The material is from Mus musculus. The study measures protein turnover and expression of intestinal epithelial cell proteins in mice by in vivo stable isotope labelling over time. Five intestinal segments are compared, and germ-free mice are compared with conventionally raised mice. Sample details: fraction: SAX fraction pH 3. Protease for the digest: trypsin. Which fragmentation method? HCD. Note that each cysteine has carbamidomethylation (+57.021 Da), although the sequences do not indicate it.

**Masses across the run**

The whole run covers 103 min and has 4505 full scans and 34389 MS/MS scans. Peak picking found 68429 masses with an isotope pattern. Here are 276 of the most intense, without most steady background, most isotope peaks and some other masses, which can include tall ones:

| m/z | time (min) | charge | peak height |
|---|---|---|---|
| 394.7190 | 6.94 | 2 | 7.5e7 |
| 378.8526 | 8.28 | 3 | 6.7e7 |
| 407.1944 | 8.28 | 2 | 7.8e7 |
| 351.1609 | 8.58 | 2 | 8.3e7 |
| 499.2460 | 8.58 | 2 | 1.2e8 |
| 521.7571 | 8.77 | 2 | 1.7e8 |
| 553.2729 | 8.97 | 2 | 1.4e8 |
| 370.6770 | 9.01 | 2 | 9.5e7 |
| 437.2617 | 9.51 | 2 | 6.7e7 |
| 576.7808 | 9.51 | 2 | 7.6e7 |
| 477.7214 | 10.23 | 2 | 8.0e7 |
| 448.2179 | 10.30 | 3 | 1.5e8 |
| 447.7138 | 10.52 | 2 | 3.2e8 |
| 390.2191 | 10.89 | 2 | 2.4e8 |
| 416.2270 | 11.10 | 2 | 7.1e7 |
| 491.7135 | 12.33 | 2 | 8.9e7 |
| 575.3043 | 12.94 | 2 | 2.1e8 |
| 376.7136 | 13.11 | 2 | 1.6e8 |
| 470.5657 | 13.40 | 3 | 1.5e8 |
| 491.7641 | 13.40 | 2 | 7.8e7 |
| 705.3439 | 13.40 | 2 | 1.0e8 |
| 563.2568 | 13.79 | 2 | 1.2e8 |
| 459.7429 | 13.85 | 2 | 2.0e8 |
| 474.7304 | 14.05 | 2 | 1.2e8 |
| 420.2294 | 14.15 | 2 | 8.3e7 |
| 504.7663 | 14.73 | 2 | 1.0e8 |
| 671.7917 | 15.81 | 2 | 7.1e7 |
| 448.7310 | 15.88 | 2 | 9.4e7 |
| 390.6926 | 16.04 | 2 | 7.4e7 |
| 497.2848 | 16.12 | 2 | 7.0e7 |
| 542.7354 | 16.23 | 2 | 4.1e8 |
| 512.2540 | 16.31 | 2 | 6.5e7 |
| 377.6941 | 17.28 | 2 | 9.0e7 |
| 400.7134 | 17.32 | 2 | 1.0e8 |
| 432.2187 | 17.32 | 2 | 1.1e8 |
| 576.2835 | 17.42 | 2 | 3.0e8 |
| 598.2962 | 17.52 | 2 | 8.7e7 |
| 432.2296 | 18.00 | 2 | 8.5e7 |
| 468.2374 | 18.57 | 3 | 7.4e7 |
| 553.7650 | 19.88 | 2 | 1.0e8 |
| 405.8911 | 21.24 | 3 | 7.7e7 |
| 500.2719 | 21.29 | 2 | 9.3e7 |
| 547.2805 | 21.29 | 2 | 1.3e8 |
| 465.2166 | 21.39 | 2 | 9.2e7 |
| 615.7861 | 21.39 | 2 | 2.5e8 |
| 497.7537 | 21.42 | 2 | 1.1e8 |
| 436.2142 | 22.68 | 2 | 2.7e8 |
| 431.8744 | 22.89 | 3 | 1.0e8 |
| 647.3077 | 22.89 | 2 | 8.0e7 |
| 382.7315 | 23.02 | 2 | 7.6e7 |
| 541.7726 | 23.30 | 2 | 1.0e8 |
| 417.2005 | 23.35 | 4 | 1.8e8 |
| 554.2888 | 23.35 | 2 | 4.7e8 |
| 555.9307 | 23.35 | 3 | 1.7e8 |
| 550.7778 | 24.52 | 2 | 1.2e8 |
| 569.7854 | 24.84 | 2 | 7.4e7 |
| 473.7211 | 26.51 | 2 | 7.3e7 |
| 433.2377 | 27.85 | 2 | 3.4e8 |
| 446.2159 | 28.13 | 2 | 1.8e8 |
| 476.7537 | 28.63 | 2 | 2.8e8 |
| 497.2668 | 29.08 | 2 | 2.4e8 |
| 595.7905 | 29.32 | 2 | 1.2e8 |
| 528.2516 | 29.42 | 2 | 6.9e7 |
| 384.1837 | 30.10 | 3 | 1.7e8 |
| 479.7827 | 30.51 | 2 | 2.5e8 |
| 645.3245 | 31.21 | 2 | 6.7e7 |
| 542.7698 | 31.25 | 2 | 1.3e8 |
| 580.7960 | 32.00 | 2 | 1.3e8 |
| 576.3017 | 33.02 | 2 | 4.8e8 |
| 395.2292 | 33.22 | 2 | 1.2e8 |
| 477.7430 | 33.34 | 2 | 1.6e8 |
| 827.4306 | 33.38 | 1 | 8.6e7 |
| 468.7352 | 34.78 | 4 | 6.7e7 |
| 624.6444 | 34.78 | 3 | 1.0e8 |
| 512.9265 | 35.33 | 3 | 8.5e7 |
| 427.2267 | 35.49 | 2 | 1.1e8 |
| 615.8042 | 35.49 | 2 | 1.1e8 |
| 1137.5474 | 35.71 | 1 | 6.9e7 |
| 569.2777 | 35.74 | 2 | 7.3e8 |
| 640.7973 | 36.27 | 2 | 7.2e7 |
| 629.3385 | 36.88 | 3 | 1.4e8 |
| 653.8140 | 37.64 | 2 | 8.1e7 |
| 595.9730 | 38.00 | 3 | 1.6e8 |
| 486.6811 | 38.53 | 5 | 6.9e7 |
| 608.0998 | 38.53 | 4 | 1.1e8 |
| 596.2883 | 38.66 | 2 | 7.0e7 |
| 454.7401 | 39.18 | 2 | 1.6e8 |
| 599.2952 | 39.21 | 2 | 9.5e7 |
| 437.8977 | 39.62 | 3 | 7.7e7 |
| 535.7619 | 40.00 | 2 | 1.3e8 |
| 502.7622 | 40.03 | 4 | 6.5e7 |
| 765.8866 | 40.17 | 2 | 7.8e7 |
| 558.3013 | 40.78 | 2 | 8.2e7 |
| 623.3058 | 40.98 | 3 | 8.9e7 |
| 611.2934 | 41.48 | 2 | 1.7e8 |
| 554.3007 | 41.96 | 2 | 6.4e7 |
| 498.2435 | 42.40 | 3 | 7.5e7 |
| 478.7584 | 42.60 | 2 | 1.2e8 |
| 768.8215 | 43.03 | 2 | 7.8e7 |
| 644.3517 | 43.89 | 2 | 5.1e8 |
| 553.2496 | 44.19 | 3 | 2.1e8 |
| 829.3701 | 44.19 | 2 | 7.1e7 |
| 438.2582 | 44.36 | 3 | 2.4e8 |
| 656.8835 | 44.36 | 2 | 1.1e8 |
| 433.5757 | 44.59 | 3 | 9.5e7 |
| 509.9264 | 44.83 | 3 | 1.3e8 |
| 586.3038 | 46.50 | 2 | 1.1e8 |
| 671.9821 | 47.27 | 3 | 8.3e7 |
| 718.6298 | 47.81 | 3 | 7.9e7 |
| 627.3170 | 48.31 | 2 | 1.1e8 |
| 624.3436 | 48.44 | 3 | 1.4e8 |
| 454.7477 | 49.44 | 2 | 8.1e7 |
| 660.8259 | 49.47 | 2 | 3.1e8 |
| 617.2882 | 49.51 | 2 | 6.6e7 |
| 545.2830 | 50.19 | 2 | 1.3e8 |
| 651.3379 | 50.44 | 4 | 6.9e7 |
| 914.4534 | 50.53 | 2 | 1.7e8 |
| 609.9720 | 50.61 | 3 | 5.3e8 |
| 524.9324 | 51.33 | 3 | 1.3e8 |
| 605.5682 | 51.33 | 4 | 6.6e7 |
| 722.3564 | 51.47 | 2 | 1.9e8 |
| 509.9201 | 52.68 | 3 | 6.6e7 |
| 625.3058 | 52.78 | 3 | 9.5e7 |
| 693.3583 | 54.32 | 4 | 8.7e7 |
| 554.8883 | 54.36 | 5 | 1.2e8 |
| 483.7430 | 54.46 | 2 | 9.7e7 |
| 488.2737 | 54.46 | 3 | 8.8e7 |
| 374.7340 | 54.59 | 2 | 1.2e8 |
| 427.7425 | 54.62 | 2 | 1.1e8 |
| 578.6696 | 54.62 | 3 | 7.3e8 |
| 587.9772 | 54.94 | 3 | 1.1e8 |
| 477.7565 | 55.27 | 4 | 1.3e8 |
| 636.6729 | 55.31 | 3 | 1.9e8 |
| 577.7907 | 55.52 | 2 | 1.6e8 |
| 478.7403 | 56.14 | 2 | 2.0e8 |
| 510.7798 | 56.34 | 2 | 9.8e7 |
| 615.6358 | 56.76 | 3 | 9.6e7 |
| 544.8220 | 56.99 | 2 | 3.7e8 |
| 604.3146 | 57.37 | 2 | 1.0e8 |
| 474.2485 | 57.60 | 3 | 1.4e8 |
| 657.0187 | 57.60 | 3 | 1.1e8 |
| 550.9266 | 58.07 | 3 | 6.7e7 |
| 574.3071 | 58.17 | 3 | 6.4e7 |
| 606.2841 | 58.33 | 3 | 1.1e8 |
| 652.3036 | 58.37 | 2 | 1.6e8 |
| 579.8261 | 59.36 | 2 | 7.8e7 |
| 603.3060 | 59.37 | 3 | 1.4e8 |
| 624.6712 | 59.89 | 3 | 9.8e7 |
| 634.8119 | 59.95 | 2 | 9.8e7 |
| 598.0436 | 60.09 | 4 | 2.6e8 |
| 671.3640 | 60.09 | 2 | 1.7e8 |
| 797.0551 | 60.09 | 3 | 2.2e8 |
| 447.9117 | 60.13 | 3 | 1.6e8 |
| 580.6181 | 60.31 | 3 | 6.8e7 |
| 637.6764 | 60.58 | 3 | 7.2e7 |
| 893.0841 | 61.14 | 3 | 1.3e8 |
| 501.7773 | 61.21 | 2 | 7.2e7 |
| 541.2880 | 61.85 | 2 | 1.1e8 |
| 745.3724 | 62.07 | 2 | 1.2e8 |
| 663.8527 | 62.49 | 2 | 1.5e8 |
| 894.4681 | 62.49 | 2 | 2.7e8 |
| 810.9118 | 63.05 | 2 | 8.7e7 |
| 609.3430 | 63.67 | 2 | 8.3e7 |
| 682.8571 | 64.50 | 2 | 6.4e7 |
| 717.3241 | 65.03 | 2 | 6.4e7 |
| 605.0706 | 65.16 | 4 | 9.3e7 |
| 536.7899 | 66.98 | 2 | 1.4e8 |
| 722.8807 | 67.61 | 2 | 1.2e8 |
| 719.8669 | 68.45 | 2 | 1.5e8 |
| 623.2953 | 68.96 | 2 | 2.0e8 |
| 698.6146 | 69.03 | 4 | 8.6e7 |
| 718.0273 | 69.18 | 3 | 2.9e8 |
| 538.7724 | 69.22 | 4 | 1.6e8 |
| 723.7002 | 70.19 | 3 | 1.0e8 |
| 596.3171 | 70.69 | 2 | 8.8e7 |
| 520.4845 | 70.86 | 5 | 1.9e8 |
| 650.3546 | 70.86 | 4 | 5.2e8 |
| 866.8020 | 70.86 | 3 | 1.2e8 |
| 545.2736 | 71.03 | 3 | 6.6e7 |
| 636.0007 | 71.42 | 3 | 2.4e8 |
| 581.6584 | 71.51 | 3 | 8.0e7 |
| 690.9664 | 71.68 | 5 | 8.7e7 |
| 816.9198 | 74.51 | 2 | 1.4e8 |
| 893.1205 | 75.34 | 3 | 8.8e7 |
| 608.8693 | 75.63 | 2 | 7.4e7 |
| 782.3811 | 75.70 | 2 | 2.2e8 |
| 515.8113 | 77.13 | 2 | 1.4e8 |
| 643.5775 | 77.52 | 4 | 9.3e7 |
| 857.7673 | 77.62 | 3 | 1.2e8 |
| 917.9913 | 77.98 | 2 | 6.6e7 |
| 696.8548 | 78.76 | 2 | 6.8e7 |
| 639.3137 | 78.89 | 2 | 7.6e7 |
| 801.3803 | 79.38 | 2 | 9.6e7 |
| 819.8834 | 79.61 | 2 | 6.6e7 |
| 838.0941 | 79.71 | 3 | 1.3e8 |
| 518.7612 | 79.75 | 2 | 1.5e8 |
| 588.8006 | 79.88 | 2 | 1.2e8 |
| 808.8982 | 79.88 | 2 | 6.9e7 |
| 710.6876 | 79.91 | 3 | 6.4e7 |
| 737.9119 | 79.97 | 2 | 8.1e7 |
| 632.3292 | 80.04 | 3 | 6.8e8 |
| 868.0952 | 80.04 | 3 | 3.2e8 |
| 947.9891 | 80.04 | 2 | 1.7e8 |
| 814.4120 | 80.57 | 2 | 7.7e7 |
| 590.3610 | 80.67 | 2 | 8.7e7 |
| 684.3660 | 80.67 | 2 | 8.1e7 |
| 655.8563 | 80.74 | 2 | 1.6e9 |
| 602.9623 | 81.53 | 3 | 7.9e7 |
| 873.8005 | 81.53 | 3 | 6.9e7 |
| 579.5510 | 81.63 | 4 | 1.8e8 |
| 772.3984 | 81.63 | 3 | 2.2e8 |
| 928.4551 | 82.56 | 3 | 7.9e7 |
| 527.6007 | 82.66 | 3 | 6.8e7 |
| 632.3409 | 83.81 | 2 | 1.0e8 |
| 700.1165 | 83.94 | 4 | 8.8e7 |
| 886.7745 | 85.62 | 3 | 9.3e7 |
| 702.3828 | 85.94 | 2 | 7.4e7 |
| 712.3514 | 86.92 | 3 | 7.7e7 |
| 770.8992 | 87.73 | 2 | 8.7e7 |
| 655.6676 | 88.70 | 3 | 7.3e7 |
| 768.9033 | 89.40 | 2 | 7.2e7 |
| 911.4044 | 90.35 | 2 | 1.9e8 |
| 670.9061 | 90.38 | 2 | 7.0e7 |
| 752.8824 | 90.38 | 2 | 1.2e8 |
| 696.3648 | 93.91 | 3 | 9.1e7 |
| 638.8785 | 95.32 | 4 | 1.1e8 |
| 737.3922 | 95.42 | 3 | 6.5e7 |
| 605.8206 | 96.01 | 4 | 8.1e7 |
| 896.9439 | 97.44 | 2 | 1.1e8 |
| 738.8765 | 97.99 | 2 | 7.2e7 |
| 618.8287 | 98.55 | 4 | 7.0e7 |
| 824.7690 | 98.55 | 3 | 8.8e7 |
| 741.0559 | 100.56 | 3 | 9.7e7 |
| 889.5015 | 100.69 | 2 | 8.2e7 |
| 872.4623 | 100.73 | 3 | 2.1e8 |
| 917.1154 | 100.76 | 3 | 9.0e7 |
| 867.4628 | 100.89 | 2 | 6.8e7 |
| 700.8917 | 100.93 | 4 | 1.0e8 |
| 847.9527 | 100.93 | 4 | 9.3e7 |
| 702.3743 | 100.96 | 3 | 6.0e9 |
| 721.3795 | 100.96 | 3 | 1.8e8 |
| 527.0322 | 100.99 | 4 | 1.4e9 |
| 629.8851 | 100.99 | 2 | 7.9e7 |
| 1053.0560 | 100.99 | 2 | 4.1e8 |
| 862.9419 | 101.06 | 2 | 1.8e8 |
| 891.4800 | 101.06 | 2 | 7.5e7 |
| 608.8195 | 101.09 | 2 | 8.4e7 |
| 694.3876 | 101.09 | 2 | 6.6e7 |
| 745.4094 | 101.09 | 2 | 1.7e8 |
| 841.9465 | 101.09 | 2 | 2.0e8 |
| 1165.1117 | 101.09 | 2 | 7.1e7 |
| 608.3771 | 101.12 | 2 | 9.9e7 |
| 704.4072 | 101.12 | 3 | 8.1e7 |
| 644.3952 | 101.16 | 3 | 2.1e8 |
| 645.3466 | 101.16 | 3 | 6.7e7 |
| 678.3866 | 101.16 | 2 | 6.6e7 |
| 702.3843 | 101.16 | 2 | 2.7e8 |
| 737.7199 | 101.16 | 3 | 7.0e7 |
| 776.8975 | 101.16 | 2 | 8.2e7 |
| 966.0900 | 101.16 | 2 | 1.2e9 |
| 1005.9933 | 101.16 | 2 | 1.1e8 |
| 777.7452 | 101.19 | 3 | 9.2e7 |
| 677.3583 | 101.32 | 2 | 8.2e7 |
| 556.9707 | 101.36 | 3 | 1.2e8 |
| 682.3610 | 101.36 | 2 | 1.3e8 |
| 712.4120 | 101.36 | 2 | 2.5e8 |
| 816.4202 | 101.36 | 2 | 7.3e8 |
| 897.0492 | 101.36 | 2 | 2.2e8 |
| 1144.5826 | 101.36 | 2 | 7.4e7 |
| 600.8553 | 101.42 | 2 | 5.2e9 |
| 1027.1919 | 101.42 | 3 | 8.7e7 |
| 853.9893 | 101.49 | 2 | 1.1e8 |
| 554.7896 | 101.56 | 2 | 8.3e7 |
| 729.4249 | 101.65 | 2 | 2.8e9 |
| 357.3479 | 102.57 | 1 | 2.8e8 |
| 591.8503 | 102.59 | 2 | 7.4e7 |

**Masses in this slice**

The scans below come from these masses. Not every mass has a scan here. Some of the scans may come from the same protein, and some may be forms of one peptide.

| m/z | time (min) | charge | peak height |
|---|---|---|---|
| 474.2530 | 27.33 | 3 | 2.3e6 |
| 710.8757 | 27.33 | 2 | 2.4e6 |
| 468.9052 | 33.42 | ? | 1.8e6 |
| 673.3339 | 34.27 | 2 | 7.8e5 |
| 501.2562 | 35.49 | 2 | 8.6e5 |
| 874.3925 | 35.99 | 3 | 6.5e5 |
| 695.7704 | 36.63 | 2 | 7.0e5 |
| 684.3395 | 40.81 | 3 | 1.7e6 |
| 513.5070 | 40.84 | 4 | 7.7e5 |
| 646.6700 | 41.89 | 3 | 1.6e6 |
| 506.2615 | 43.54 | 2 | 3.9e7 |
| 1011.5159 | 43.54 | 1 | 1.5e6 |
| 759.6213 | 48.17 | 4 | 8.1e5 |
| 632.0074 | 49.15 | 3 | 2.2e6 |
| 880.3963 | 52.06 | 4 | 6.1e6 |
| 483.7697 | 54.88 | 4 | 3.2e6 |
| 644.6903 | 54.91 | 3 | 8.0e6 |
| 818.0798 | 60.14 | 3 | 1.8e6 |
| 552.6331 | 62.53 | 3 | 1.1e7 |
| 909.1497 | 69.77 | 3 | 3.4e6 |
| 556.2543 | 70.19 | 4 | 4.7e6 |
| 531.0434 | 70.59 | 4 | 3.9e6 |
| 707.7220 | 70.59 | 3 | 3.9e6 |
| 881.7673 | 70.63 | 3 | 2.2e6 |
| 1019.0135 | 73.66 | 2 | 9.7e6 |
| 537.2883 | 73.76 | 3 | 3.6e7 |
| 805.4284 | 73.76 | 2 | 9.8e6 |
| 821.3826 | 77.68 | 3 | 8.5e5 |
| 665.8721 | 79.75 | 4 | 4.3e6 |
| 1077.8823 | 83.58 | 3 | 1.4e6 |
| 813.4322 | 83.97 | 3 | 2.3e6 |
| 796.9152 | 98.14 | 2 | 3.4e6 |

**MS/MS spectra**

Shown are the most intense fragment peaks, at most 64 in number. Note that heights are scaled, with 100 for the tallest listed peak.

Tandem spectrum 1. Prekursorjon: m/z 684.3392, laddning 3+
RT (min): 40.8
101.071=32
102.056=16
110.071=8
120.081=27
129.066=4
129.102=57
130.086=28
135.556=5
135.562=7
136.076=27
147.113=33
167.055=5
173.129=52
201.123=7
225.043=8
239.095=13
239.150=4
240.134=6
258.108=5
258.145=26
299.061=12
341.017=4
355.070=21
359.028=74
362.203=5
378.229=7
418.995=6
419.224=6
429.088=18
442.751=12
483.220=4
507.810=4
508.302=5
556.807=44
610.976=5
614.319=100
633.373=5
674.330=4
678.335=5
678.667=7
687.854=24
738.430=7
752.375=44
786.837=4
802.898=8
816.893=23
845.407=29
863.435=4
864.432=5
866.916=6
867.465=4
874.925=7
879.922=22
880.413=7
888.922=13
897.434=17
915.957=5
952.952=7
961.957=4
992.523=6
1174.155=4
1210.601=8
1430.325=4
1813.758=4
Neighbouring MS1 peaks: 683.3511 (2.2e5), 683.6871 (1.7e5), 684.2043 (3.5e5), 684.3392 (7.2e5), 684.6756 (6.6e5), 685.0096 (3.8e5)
Fragment assignments: Imm-Q = 101.071, Imm-E = 102.056, b2-NH3^2+ = 120.081, y1-H2O = 129.102, y1-NH3 = 130.086, y1 = 147.113, b2-NH3 = 239.150, y2-NH3 = 258.145, y3 = 362.203, b6^2+ = 378.229, y4 = 419.224, b7^2+ = 442.751, b9^2+ = 556.807, b10^2+ = 614.319, prec-H2O^3+ = 678.335, prec-NH3^3+ = 678.667, b11^2+ = 687.854, b6-NH3 = 738.430, b12^2+ = 752.375, b13^2+ = 816.893, b14^2+ = 845.407, b7-NH3 = 867.465, b15-H2O^2+ = 879.922, b15-NH3^2+ = 880.413, b15^2+ = 888.922, b16^2+ = 952.952, b10-NH3 = 1210.601
Best match: VRTRLEELDDFEEGSQK (near certain)

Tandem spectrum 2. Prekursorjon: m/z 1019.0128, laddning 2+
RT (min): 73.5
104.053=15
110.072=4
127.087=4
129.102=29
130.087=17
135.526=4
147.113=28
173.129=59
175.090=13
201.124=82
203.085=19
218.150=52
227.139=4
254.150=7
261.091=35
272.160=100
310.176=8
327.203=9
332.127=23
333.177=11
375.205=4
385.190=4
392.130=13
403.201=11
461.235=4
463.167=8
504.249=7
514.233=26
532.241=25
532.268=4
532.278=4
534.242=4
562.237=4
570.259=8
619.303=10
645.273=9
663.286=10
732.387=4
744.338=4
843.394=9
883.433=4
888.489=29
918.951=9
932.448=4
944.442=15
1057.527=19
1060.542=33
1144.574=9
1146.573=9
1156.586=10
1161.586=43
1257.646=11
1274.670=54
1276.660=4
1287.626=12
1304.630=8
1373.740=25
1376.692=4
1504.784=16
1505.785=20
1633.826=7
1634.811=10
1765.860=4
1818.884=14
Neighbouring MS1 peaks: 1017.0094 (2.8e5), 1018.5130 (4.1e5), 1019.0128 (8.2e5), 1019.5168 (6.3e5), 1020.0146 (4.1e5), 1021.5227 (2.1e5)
Fragment assignments: Imm-H = 110.072, y1-H2O = 129.102, y1-NH3 = 130.087, y1 = 147.113, a2 = 173.129, b2 = 201.124, y2 = 218.150, internal SLA-H2O = 254.150, internal SLA = 272.160, y16^2+ = 918.951, b10-NH3 = 1144.574, b10 = 1161.586, b11-NH3 = 1257.646, b11 = 1274.670, y16-H2O = 1818.884
Best match: SLRGYHRSFGLDDDSLAK (toss-up)

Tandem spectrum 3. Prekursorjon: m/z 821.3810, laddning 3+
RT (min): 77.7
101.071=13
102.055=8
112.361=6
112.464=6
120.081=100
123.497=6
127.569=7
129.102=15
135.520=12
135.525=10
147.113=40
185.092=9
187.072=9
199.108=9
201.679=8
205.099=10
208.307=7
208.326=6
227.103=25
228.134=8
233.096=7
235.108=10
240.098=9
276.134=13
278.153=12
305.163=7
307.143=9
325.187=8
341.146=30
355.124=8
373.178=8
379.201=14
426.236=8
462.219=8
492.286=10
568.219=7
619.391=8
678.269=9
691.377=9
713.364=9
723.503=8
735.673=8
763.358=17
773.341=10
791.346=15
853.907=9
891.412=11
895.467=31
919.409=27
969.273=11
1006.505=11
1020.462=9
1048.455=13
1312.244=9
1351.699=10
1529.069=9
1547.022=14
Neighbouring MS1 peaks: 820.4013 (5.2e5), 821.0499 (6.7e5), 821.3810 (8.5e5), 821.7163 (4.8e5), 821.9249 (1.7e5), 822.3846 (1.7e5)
Fragment assignments: Imm-Q = 101.071, a1 = 102.055, Imm-F = 120.081, y1-H2O = 129.102, y1 = 147.113, internal GF = 205.099, a2 = 233.096, internal FQ = 276.134, y2 = 278.153, y3 = 379.201, y4 = 492.286, b5 = 678.269, y6 = 691.377, y13-NH3^2+ = 763.358, b6-H2O = 773.341, b6 = 791.346, a7 = 891.412, y8 = 895.467, b7 = 919.409, y9-NH3 = 1006.505, a8 = 1020.462, b8 = 1048.455
Best match: EMTRCIQEQDFQGFAQLTMK selected as M+1 (very likely)

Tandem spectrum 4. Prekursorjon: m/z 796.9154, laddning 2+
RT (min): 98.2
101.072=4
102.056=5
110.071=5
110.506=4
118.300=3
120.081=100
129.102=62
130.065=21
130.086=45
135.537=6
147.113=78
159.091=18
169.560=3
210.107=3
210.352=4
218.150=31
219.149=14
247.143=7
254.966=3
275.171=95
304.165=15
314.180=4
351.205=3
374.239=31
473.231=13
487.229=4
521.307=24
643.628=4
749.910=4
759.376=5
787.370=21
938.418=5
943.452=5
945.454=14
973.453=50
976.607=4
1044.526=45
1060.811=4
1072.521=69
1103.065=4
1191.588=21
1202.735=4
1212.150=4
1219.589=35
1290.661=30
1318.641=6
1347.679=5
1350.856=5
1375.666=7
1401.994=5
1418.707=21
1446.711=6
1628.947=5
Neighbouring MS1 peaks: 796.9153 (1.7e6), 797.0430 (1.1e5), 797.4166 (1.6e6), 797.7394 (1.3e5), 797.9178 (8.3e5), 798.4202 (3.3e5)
Fragment assignments: Imm-Q = 101.072, Imm-F = 120.081, y1-H2O = 129.102, y1-NH3 = 130.086, y1 = 147.113, Imm-W = 159.091, y2 = 218.150, internal VF-CO = 219.149, internal VF = 247.143, y3 = 275.171, internal FVG = 304.165, y4 = 374.239, b8^2+ = 487.229, y5 = 521.307, a7 = 759.376, b7 = 787.370, a8 = 945.454, b8 = 973.453, a9 = 1044.526, b9 = 1072.521, a10 = 1191.588, b10 = 1219.589, a12 = 1347.679, b12 = 1375.666, b13 = 1446.711
Best match: [-17.0265]-QLGFRDSWVFVGAK (near certain)

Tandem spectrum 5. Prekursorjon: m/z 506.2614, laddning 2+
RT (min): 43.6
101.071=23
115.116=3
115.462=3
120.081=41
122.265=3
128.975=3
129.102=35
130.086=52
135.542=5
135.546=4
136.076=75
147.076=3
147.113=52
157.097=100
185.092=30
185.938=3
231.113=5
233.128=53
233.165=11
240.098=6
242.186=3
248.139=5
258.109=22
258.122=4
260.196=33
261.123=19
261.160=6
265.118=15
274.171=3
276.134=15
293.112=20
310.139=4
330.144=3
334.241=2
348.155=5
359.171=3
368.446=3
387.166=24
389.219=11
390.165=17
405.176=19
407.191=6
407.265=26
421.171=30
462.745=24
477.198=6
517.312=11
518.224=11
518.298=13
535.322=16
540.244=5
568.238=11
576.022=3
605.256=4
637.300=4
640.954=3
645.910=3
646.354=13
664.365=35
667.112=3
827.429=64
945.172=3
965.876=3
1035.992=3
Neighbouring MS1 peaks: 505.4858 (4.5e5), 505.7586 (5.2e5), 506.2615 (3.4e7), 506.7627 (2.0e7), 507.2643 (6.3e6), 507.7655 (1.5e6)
Fragment assignments: Imm-Q = 101.071, Imm-F = 120.081, y1-H2O = 129.102, y1-NH3 = 130.086, Imm-Y = 136.076, y1 = 147.113, a2 = 157.097, b2 = 185.092, internal PY-CO = 233.128, internal FL-CO = 233.165, internal EQ-H2O = 240.098, y2-H2O = 242.186, internal QF-CO = 248.139, internal EQ = 258.109, y2 = 260.196, internal PY = 261.123, internal FL = 261.160, internal YE-CO = 265.118, internal QF = 276.134, internal YE = 293.112, b3-H2O = 330.144, b3 = 348.155, internal EQF-H2O = 387.166, internal QFL = 389.219, internal PYE = 390.165, internal EQF = 405.176, y3 = 407.265, internal YEQ = 421.171, y7^2+ = 462.745, b4 = 477.198, y4-H2O = 517.312, internal PYEQ = 518.224, y4-NH3 = 518.298, y4 = 535.322, internal YEQF = 568.238, b5 = 605.256, y5-H2O = 646.354, y5 = 664.365, y6 = 827.429
Best match: SPYEQFLK (near certain)

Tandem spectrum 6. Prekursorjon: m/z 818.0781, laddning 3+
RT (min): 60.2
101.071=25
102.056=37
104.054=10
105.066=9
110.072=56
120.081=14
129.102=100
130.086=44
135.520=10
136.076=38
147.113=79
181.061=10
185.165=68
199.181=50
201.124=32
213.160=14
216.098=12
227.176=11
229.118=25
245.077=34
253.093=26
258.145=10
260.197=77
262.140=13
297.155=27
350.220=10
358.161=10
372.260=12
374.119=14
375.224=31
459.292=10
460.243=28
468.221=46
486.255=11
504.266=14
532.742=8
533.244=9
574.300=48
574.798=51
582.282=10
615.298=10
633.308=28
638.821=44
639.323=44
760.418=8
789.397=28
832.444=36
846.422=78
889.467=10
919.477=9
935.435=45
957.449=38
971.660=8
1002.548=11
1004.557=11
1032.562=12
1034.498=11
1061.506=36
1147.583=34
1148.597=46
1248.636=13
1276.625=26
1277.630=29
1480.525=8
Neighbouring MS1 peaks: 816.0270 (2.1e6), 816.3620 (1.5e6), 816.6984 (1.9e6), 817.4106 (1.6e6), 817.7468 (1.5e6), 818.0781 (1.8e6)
Fragment assignments: Imm-Q = 101.071, Imm-E = 102.056, Imm-H = 110.072, y1-H2O = 129.102, y1-NH3 = 130.086, Imm-Y = 136.076, y1 = 147.113, a2 = 185.165, internal SL = 201.124, b2 = 213.160, internal SQ = 216.098, internal LD = 229.118, internal DE = 245.077, y2 = 260.197, b3 = 350.220, internal LDE = 358.161, internal EED = 374.119, y3 = 375.224, b7^2+ = 460.243, y4-H2O = 486.255, y4 = 504.266, b9^2+ = 574.300, b9^2+ 13C = 574.798, y5-H2O = 615.298, y5 = 633.308, b10^2+ = 638.821, b10^2+ 13C = 639.323, y7 = 789.397, b6 = 832.444, y8 = 846.422, b7 = 919.477, y9-NH3 = 957.449, b8 = 1032.562, y10 = 1061.506, b9 = 1147.583, a10 = 1248.636, b10 = 1276.625, b10 13C = 1277.630
Best match: IVHRYYSLDELSQGGVEEDLK selected as M+2 (near certain)

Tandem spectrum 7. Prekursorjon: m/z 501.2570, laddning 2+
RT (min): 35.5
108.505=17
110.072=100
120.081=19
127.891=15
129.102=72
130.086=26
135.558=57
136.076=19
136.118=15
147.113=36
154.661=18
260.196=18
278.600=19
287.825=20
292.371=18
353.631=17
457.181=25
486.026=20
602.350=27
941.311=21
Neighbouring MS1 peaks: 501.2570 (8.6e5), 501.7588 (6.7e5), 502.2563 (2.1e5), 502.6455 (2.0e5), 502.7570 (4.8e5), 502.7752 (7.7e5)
Fragment assignments: Imm-H = 110.072, Imm-F = 120.081, y1-H2O = 129.102, y1-NH3 = 130.086, y1 = 147.113, y2 = 260.196, b4 = 457.181, y6 = 602.350
Best match: DFHGLGDLK (near certain)

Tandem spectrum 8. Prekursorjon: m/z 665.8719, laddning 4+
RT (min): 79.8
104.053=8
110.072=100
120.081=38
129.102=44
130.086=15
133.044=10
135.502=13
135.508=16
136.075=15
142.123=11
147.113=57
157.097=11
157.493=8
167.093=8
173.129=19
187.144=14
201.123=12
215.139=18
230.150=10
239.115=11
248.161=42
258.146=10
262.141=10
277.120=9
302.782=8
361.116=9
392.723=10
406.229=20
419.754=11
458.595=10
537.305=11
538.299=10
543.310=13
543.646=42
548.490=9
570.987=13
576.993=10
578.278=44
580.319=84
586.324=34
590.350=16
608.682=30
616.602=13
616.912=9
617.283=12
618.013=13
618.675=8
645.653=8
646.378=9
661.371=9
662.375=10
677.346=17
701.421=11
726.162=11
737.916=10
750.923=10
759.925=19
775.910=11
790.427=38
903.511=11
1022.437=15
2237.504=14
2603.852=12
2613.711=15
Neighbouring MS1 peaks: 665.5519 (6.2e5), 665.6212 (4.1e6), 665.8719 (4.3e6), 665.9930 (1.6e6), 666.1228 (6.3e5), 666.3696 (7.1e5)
Fragment assignments: Imm-H = 110.072, y1-H2O = 129.102, y1-NH3 = 130.086, y1 = 147.113, y2-H2O = 230.150, y2 = 248.161, y4 = 406.229, b8^2+ = 419.754, y6 = 578.278, b16^3+ = 586.324, b11^2+ = 590.350, prec-NH3^4+ = 661.371, y7 = 677.346, b14-H2O^2+ = 750.923, b14^2+ = 759.925, y8 = 790.427, y9 = 903.511
Best match: NAIGVARRVLEHTTHTLLVGDSATK selected as M+1 (very likely)

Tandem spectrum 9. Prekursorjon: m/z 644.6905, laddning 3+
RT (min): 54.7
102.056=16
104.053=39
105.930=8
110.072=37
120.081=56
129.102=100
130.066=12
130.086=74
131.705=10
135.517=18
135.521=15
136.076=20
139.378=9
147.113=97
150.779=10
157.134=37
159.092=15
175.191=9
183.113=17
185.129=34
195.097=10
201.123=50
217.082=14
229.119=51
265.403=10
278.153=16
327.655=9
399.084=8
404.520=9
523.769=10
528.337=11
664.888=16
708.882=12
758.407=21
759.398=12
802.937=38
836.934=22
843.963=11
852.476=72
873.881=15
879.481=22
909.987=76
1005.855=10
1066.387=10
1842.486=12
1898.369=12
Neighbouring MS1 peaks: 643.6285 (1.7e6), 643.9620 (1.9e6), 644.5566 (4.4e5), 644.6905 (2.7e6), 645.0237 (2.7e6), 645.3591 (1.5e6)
Fragment assignments: Imm-E = 102.056, Imm-F = 120.081, y1-H2O = 129.102, y1-NH3 = 130.086, y1 = 147.113, internal LA-CO = 157.134, internal LA = 185.129, a2 = 201.123, b2 = 229.119, y5-NH3 = 528.337, y12^2+ = 664.888, y14^2+ = 802.937, b15^2+ = 836.934, y15-NH3^2+ = 843.963, y15^2+ = 852.476, y16^2+ = 909.987
Best match: IDVFEREEVGGRLATLK (very likely)

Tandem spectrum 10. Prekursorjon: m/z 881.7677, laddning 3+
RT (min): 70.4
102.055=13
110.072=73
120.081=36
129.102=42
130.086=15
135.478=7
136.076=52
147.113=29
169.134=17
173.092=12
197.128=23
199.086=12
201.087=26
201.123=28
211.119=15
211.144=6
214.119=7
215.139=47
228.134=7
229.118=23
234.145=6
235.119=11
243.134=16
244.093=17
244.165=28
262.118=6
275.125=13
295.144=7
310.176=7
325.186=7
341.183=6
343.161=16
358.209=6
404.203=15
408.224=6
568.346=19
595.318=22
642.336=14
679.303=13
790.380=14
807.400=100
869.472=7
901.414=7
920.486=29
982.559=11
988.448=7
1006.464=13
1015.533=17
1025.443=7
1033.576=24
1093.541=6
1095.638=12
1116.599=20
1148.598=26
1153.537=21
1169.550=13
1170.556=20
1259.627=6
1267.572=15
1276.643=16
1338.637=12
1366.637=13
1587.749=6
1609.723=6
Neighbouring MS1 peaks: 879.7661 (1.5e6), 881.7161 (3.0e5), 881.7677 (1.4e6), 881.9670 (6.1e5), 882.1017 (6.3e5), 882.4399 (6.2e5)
Fragment assignments: a1 = 102.055, Imm-F = 120.081, y1-H2O = 129.102, y1-NH3 = 130.086, Imm-Y = 136.076, y1 = 147.113, internal AT = 173.092, internal DL-CO = 201.123, internal LP = 211.144, internal NV = 214.119, a2 = 215.139, internal VQ = 228.134, internal DL = 229.118, b2 = 243.134, internal QD = 244.093, internal FN = 262.118, y2 = 310.176, internal VQD = 343.161, y6^2+ = 404.203, y4 = 595.318, y6-NH3 = 790.380, y6 = 807.400, b8-H2O = 901.414, y7 = 920.486, b9-H2O = 988.448, b9 = 1006.464, y8 = 1033.576, b19-H2O^2+ = 1093.541, y9 = 1148.598, b10 = 1153.537, y10-NH3 = 1259.627, b11 = 1267.572, y10 = 1276.643, b12 = 1366.637, b14 = 1609.723
Best match: ELATCRSTSFNVQDLLPDREYK selected as M+1 (near certain)

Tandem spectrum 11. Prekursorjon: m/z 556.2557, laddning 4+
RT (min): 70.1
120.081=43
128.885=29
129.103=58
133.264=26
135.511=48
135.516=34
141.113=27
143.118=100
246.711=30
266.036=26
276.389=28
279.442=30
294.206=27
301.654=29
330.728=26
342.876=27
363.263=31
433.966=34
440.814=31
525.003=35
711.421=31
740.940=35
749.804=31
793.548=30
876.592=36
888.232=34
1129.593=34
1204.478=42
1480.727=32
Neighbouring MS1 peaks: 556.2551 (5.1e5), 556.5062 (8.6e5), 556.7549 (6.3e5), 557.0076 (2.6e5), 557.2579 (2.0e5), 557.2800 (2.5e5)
Fragment assignments: nothing assigned
Best match: not identified

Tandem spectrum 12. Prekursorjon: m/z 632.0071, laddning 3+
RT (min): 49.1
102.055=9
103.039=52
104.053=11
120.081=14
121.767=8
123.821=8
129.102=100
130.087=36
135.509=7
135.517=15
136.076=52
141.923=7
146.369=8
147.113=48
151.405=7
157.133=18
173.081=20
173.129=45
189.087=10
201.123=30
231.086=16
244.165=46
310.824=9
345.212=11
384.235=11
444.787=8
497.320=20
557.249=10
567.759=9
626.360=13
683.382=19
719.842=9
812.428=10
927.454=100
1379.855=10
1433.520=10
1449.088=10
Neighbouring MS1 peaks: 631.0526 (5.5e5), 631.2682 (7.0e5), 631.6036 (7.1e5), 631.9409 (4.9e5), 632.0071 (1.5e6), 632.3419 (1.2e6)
Fragment assignments: Imm-E = 102.055, Imm-F = 120.081, y1-H2O = 129.102, y1-NH3 = 130.087, Imm-Y = 136.076, y1 = 147.113, y2 = 244.165, y3 = 345.212, b3 = 384.235, b4 = 497.320, b5 = 626.360, b6 = 683.382, b7 = 812.428, b8 = 927.454
Best match: RQVLEGEDIAYKFTPK (near certain)

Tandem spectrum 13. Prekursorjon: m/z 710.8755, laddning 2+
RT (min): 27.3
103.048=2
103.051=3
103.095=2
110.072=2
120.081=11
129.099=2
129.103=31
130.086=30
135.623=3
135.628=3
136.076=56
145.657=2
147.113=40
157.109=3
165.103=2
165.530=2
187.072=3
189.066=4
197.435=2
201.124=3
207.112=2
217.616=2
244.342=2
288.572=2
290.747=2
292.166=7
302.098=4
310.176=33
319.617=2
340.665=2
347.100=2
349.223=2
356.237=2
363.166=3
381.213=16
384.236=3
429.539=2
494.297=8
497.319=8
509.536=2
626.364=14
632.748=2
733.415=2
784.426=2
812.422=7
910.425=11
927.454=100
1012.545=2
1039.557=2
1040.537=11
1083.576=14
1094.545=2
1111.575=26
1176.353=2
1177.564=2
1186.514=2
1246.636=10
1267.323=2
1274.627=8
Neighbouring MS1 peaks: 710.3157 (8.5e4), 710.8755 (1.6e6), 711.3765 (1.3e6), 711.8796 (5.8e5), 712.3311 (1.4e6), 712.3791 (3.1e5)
Against scan 12, the neutral mass is about 473.26 Da lighter. The peaks in common include scan 12's b3, b4, b5, b7, b8 and y1.
Fragment assignments: y1-H2O = 129.103, y1-NH3 = 130.086, Imm-Y = 136.076, y1 = 147.113, internal EG = 187.072, y2-H2O = 292.166, internal GED = 302.098, y2 = 310.176, a3 = 356.237, y3 = 381.213, b3 = 384.236, y4 = 494.297, b4 = 497.319, b5 = 626.364, a7 = 784.426, b7 = 812.422, b8-NH3 = 910.425, b8 = 927.454, a9 = 1012.545, b9 = 1040.537, a10 = 1083.576, b10-NH3 = 1094.545, b10 = 1111.575, y11-H2O = 1246.636, b11 = 1274.627
Best match: RQVLEGEDIAYK (near certain)

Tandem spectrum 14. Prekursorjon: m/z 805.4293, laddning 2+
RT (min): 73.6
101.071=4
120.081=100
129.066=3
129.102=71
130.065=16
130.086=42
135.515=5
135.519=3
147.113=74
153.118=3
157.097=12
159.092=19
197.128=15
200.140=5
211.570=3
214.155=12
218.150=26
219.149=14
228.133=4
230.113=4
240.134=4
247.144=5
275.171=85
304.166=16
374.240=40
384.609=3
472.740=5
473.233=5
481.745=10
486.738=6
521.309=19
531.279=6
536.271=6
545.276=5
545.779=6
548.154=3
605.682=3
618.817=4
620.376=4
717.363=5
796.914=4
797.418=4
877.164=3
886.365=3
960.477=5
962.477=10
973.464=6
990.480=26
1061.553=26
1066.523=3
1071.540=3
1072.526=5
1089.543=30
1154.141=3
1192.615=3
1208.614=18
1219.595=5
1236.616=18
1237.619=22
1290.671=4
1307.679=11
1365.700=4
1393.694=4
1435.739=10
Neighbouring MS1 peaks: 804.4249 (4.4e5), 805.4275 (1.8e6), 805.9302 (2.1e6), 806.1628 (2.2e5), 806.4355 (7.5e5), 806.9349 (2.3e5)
Compared with scan 4, the neutral mass is about 17.03 Da heavier. Recurring here: that scan's y1, y2, y3, y4 and y5. Shifted by that mass: scan 4's b8 to 990.480, b9 to 1089.543, b10 to 1236.616.
Fragment assignments: a1 = 101.071, Imm-F = 120.081, internal GA = 129.066, y1-H2O = 129.102, y1-NH3 = 130.086, y1 = 147.113, internal VG = 157.097, Imm-W = 159.092, y2-H2O = 200.140, a2 = 214.155, y2 = 218.150, internal VF-CO = 219.149, internal VGA = 228.133, internal VF = 247.144, y3 = 275.171, internal FVG = 304.166, y4 = 374.240, b8-H2O^2+ = 486.738, y5 = 521.309, b9-H2O^2+ = 536.271, b9^2+ = 545.276, b9^2+ 13C = 545.779, b10^2+ = 618.817, y6 = 620.376, b6 = 717.363, prec-NH3^2+ = 796.914, prec-NH3^2+ 13C = 797.418, b8 = 990.480, a9 = 1061.553, b9-H2O = 1071.540, b9-NH3 = 1072.526, b9 = 1089.543, a10 = 1208.614, b10-NH3 = 1219.595, b10 = 1236.616, b10 13C = 1237.619
Best match: QLGFRDSWVFVGAK (near certain)

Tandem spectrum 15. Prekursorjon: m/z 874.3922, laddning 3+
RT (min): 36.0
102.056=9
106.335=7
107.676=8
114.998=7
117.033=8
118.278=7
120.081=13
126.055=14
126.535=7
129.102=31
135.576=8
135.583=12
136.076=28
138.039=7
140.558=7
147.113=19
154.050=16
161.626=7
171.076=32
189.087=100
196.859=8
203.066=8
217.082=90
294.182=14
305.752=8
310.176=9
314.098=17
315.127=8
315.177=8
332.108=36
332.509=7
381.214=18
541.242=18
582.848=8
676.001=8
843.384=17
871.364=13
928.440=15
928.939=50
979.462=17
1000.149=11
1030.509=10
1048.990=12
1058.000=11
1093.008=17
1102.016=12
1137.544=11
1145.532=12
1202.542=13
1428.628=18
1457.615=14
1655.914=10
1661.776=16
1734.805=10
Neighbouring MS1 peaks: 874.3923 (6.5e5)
Fragment assignments: Imm-E = 102.056, Imm-F = 120.081, y1-H2O = 129.102, Imm-Y = 136.076, y1 = 147.113, a2 = 189.087, internal DS = 203.066, b2 = 217.082, y2 = 294.182, b3-H2O = 314.098, b3 = 332.108, y3 = 381.214, y4 = 541.242, y14^2+ = 843.384, y7 = 871.364, y16^2+ = 928.440, y16^2+ 13C = 928.939, y19-H2O^2+ = 1048.990, y19^2+ = 1058.000, y20-NH3^2+ = 1093.008, y22^2+ = 1202.542, y11 = 1428.628
Best match: SEDSSGTTGLSGLHRTYSQDCSFK selected as M+1 (very likely)

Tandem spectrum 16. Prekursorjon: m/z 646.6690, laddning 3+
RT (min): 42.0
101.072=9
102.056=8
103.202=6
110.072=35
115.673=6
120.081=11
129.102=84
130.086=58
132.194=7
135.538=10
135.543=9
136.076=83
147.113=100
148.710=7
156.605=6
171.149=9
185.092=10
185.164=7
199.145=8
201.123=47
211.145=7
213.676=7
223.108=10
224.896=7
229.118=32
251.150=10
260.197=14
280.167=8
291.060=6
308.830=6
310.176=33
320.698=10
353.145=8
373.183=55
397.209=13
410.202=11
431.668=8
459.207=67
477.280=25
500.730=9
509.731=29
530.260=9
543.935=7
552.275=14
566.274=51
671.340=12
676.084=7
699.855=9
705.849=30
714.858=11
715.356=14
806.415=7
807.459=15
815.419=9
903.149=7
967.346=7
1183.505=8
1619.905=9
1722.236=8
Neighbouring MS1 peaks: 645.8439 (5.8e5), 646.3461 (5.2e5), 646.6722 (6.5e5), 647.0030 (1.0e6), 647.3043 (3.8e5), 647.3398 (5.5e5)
Fragment assignments: Imm-E = 102.056, y1-H2O = 129.102, y1-NH3 = 130.086, Imm-Y = 136.076, y1 = 147.113, internal LS = 201.123, internal LP = 211.145, b4^2+ = 251.150, y2 = 310.176, b6^2+ = 373.183, y3 = 397.209, b8^2+ = 459.207, b9-H2O^2+ = 500.730, b9^2+ = 509.731, b10^2+ = 566.274, b12^2+ = 671.340, b13-H2O^2+ = 705.849, b13^2+ = 714.858, b13^2+ 13C = 715.356, y7 = 807.459
Best match: RRSTEDGDTLPLSLSYK (near certain)

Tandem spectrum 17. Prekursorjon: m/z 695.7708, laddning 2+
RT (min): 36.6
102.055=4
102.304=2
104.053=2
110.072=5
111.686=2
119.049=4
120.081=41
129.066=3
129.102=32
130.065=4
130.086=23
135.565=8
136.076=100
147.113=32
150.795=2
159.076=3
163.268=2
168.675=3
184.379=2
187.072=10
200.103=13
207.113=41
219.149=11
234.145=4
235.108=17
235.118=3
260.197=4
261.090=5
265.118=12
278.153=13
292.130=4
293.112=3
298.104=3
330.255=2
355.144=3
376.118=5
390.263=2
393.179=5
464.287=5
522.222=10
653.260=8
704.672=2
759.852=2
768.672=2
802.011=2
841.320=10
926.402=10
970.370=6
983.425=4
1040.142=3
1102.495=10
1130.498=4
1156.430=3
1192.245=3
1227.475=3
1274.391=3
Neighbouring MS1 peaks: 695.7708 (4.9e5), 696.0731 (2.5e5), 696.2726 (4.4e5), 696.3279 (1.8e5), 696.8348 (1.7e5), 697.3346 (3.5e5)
Fragment assignments: Imm-E = 102.055, Imm-M = 104.053, internal AG = 129.066, y1-H2O = 129.102, y1-NH3 = 130.086, Imm-Y = 136.076, y1 = 147.113, internal GE-CO = 159.076, internal GE = 187.072, a2 = 207.113, b2 = 235.108, internal ME = 261.090, y2 = 278.153, b3 = 292.130, internal MED = 376.118, y3 = 393.179, y4 = 522.222, y5 = 653.260, y7 = 841.320, y8 = 970.370, y10 = 1156.430, y11 = 1227.475
Best match: YAGEEGMMEDMK (near certain)

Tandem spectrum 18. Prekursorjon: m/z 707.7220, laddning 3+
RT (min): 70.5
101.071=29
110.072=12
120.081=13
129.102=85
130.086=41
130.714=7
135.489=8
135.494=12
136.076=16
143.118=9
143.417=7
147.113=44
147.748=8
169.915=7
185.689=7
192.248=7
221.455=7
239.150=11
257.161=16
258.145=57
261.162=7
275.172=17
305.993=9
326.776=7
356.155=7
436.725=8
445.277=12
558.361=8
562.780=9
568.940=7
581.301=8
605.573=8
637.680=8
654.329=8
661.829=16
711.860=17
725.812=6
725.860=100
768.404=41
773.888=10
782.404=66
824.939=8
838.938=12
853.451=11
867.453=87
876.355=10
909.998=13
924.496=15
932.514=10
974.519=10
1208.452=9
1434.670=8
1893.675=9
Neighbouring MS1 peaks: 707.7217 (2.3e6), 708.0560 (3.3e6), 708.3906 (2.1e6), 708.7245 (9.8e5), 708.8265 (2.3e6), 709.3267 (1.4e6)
Fragment assignments: Imm-Q = 101.071, y1-H2O = 129.102, y1-NH3 = 130.086, Imm-Y = 136.076, y1 = 147.113, y2-H2O = 257.161, y2-NH3 = 258.145, y2 = 275.172, b7^2+ = 436.725, y4 = 445.277, y5 = 558.361, b11^2+ = 661.829, b12^2+ = 725.860, b13-NH3^2+ = 773.888, b13^2+ = 782.404, b14^2+ = 838.938, b15^2+ = 867.453
Best match: EARMRVESLSYQLLGLQK (very likely)

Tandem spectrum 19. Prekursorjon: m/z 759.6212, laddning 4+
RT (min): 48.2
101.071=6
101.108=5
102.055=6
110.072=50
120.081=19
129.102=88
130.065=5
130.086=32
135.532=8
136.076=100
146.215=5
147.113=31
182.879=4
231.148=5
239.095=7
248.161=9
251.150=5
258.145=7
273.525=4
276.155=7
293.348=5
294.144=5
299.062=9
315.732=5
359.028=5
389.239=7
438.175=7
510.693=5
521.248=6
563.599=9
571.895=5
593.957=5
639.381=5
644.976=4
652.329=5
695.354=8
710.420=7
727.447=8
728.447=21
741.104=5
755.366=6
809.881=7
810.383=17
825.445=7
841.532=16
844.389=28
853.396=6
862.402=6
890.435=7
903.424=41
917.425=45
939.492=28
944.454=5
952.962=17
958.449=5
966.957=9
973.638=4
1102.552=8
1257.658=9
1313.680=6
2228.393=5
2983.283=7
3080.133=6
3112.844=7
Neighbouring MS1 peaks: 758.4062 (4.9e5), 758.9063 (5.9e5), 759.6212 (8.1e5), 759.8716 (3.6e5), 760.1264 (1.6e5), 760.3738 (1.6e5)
Fragment assignments: Imm-Q = 101.071, Imm-K = 101.108, Imm-E = 102.055, Imm-H = 110.072, Imm-F = 120.081, y1-H2O = 129.102, y1-NH3 = 130.086, Imm-Y = 136.076, y1 = 147.113, internal HI = 251.150, y2-H2O = 258.145, y2 = 276.155, y3 = 389.239, internal NDAH = 438.175, b12^3+ = 521.248, y5 = 639.381, b16^3+ = 644.976, b10^2+ = 652.329, y6 = 710.420, b13^2+ = 809.881, b13^2+ 13C = 810.383, y7 = 825.445, b14-H2O^2+ = 844.389, b14^2+ = 853.396, b15^2+ = 917.425, y8 = 939.492, b16-NH3^2+ = 958.449, b16^2+ = 966.957, y9 = 1102.552
Best match: LMFRNARHYNEEGSQVYNDAHILEK selected as M+1 (near certain)

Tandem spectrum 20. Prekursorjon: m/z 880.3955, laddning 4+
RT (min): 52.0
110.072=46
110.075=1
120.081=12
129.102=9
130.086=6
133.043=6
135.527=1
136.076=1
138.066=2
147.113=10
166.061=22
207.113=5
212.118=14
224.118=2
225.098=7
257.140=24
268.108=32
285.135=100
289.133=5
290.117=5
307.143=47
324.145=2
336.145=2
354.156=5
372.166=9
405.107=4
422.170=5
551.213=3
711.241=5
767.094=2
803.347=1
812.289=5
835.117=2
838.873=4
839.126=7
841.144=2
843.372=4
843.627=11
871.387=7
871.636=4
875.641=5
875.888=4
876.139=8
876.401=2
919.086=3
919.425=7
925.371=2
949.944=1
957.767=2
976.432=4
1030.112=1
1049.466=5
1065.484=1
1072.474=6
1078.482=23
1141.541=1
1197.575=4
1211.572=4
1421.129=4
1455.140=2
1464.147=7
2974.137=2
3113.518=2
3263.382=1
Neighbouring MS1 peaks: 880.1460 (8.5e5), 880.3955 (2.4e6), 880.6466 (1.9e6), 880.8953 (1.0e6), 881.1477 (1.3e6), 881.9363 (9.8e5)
Fragment assignments: Imm-H = 110.072, Imm-F = 120.081, y1-H2O = 129.102, y1-NH3 = 130.086, Imm-C(cam) = 133.043, y1 = 147.113, internal HS = 225.098, a2 = 257.140, b2 = 285.135, y2-H2O = 289.133, y2-NH3 = 290.117, y2 = 307.143, b3-H2O = 354.156, b3 = 372.166, internal CED = 405.107, y3 = 422.170, y4 = 551.213, y5 = 711.241, y12^2+ = 803.347, y6 = 812.289, y28^4+ = 843.372, y28^4+ 13C = 843.627, prec-H2O^4+ = 875.641, prec-NH3^4+ = 875.888, prec-NH3^4+ 13C = 876.139, y22^3+ = 876.401, y23^3+ = 919.086, y23^3+ 13C = 919.425, y7 = 925.371, y26^3+ = 1049.466, y27^3+ = 1078.482
Best match: FHSFEDQLRGAGFGPEHNRHCLLTCEDCK selected as M+1 (very likely)

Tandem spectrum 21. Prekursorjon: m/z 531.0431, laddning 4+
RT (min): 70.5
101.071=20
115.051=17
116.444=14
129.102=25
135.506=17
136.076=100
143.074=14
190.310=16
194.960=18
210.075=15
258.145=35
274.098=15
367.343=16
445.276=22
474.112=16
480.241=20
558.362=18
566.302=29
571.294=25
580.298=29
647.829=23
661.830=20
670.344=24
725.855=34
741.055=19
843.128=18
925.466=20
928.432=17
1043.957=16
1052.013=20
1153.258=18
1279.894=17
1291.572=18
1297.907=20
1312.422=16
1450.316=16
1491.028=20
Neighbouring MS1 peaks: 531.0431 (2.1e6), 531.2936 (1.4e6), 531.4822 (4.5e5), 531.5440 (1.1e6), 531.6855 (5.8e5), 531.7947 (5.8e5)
The same neutral mass as scan 18, at another charge and at about the same time. Recurring here: that scan's b11^2+, b12^2+, y4 and y5.
Fragment assignments: Imm-Q = 101.071, y1-H2O = 129.102, Imm-Y = 136.076, y2-NH3 = 258.145, y4 = 445.276, b8^2+ = 480.241, y5 = 558.362, b10-H2O^2+ = 571.294, b10^2+ = 580.298, b11^2+ = 661.830, b12^2+ = 725.855
Best match: EARMRVESLSYQLLGLQK (very likely)

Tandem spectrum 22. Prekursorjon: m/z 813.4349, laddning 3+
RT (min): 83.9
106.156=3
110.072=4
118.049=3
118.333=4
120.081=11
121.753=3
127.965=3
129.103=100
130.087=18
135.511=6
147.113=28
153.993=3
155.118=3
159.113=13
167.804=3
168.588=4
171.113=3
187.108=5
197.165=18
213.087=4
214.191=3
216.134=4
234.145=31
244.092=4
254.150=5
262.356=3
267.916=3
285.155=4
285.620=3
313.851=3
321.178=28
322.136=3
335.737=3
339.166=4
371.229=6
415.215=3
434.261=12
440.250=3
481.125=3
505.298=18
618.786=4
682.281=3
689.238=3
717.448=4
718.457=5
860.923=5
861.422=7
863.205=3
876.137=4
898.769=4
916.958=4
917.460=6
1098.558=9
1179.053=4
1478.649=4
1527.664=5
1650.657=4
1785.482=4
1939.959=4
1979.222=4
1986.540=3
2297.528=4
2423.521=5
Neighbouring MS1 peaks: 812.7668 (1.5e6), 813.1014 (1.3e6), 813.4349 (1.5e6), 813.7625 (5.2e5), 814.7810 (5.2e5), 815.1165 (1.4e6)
Fragment assignments: Imm-F = 120.081, y1-H2O = 129.103, y1-NH3 = 130.087, y1 = 147.113, a2 = 214.191, y2-H2O = 216.134, y2 = 234.145, internal NAV = 285.155, y3 = 321.178, b3 = 371.229, b7^2+ = 415.215, y4 = 434.261, y5 = 505.298, y7 = 717.448, y7 13C = 718.457, b16^2+ = 916.958, b16^2+ 13C = 917.460
Best match: KIENLCAMGFDRNAVIVALSSK selected as M+2 (likely); alternatively KIENLCAMGFDRN[+0.9840]AVIVALSSK selected as M+1 (long shot)
A deamidated peptide is hard to tell from a heavier isotope of the unmodified one.

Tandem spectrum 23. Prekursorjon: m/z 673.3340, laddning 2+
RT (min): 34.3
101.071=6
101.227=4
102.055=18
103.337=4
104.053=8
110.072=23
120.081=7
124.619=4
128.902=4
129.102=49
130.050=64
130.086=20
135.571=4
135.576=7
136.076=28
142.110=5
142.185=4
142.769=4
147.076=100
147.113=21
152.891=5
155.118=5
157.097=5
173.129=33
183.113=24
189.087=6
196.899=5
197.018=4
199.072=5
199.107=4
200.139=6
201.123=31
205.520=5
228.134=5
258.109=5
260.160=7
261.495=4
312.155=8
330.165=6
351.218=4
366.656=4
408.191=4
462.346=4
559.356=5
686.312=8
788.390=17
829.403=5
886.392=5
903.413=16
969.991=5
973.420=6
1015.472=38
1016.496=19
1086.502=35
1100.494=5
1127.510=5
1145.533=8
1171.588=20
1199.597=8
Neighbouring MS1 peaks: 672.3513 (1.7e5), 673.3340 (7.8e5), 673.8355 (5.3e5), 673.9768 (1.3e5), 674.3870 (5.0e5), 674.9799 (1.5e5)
Fragment assignments: Imm-Q = 101.071, Imm-E = 102.055, y1-NH3 = 130.050, y1 = 147.076, a2 = 173.129, b2-H2O = 183.113, b2 = 201.123, internal ADA = 258.109, y2 = 260.160, b3-H2O = 312.155, b3 = 330.165, y7 = 788.390, b7 = 829.403, y8-NH3 = 886.392, y8 = 903.413, b9 = 1015.472, y9 = 1016.496, b10 = 1086.502, y10 = 1145.533, a11 = 1171.588, b11 = 1199.597
Best match: LSELDDRADALQ (near certain)

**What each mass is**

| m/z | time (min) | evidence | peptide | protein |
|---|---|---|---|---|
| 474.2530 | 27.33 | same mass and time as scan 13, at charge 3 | RQVLEGEDIAYK | Lmnb2 |
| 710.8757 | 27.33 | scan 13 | RQVLEGEDIAYK | Lmnb2 |
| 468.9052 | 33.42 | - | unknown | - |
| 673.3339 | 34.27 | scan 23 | LSELDDRADALQ | Vamp2 (or a close relative) |
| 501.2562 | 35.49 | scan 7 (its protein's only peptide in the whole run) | DFHGLGDLK | A4gnt (rests on one peptide) |
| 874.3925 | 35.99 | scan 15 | SEDSSGTTGLSGLHRTYSQDCSFK selected as M+1 | Pbrm1 |
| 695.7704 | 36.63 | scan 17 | YAGEEGMMEDMK | Pbrm1 |
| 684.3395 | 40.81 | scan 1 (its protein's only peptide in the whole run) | VRTRLEELDDFEEGSQK | Vps35l (rests on one peptide) |
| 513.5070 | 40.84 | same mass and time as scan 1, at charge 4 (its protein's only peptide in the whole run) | VRTRLEELDDFEEGSQK | Vps35l (rests on one peptide) |
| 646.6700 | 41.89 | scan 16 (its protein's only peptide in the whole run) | RRSTEDGDTLPLSLSYK | Mvd (rests on one peptide) |
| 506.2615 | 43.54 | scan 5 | SPYEQFLK | Fam3d |
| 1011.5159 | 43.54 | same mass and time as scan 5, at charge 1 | SPYEQFLK | Fam3d |
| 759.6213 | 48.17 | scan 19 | LMFRNARHYNEEGSQVYNDAHILEK selected as M+1 | Pbrm1 |
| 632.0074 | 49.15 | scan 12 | RQVLEGEDIAYKFTPK | Lmnb2 |
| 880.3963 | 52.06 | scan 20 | FHSFEDQLRGAGFGPEHNRHCLLTCEDCK selected as M+1 | Ociad2 |
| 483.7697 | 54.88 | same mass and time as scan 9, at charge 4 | IDVFEREEVGGRLATLK | Pcyox1 |
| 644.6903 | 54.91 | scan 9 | IDVFEREEVGGRLATLK | Pcyox1 |
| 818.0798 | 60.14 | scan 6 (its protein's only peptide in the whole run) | IVHRYYSLDELSQGGVEEDLK selected as M+2 | Cpped1 (rests on one peptide) |
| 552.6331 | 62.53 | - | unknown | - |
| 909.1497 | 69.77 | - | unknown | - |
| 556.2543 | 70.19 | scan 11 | unknown | - |
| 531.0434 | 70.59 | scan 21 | EARMRVESLSYQLLGLQK | Lmnb2 |
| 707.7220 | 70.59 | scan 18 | EARMRVESLSYQLLGLQK | Lmnb2 |
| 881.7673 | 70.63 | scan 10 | ELATCRSTSFNVQDLLPDREYK selected as M+1 | Mylk |
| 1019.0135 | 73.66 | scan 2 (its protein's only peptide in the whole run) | SLRGYHRSFGLDDDSLAK (uncertain) | Irgc, if the peptide is right (rests on one peptide) |
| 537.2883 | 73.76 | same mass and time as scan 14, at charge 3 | QLGFRDSWVFVGAK | Fam3d |
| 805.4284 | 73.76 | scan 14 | QLGFRDSWVFVGAK | Fam3d |
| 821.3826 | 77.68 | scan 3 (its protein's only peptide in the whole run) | EMTRCIQEQDFQGFAQLTMK selected as M+1 | Mvd (rests on one peptide) |
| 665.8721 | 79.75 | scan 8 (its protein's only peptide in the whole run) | NAIGVARRVLEHTTHTLLVGDSATK selected as M+1 | Aga (rests on one peptide) |
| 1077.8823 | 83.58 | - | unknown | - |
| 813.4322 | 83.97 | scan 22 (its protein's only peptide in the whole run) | KIENLCAMGFDRNAVIVALSSK selected as M+2 (uncertain) | Ube2k (rests on one peptide) |
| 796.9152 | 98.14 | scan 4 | [-17.0265]-QLGFRDSWVFVGAK | Fam3d |

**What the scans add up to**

- Scans 3 and 16: 2 peptides of Diphosphomevalonate decarboxylase (Mvd, Q99JF5). These scans cover residues 94-110 and 240-259 of its 401 residues.
- Scans 4, 5 and 14: 2 peptides of Protein FAM3D (Fam3d, P97805). These scans cover residues 171-184 and 190-197 of its 223 residues.
- Scans 12, 13, 18 and 21: 3 peptides of Lamin-B2 (Lmnb2, P21619). These scans cover residues 287-304 and 481-496 of its 596 residues.
- Scans 15, 17 and 19: 3 peptides of Protein polybromo-1 (Pbrm1, Q8BSQ9). These scans cover residues 580-616 and 931-954 of its 1634 residues.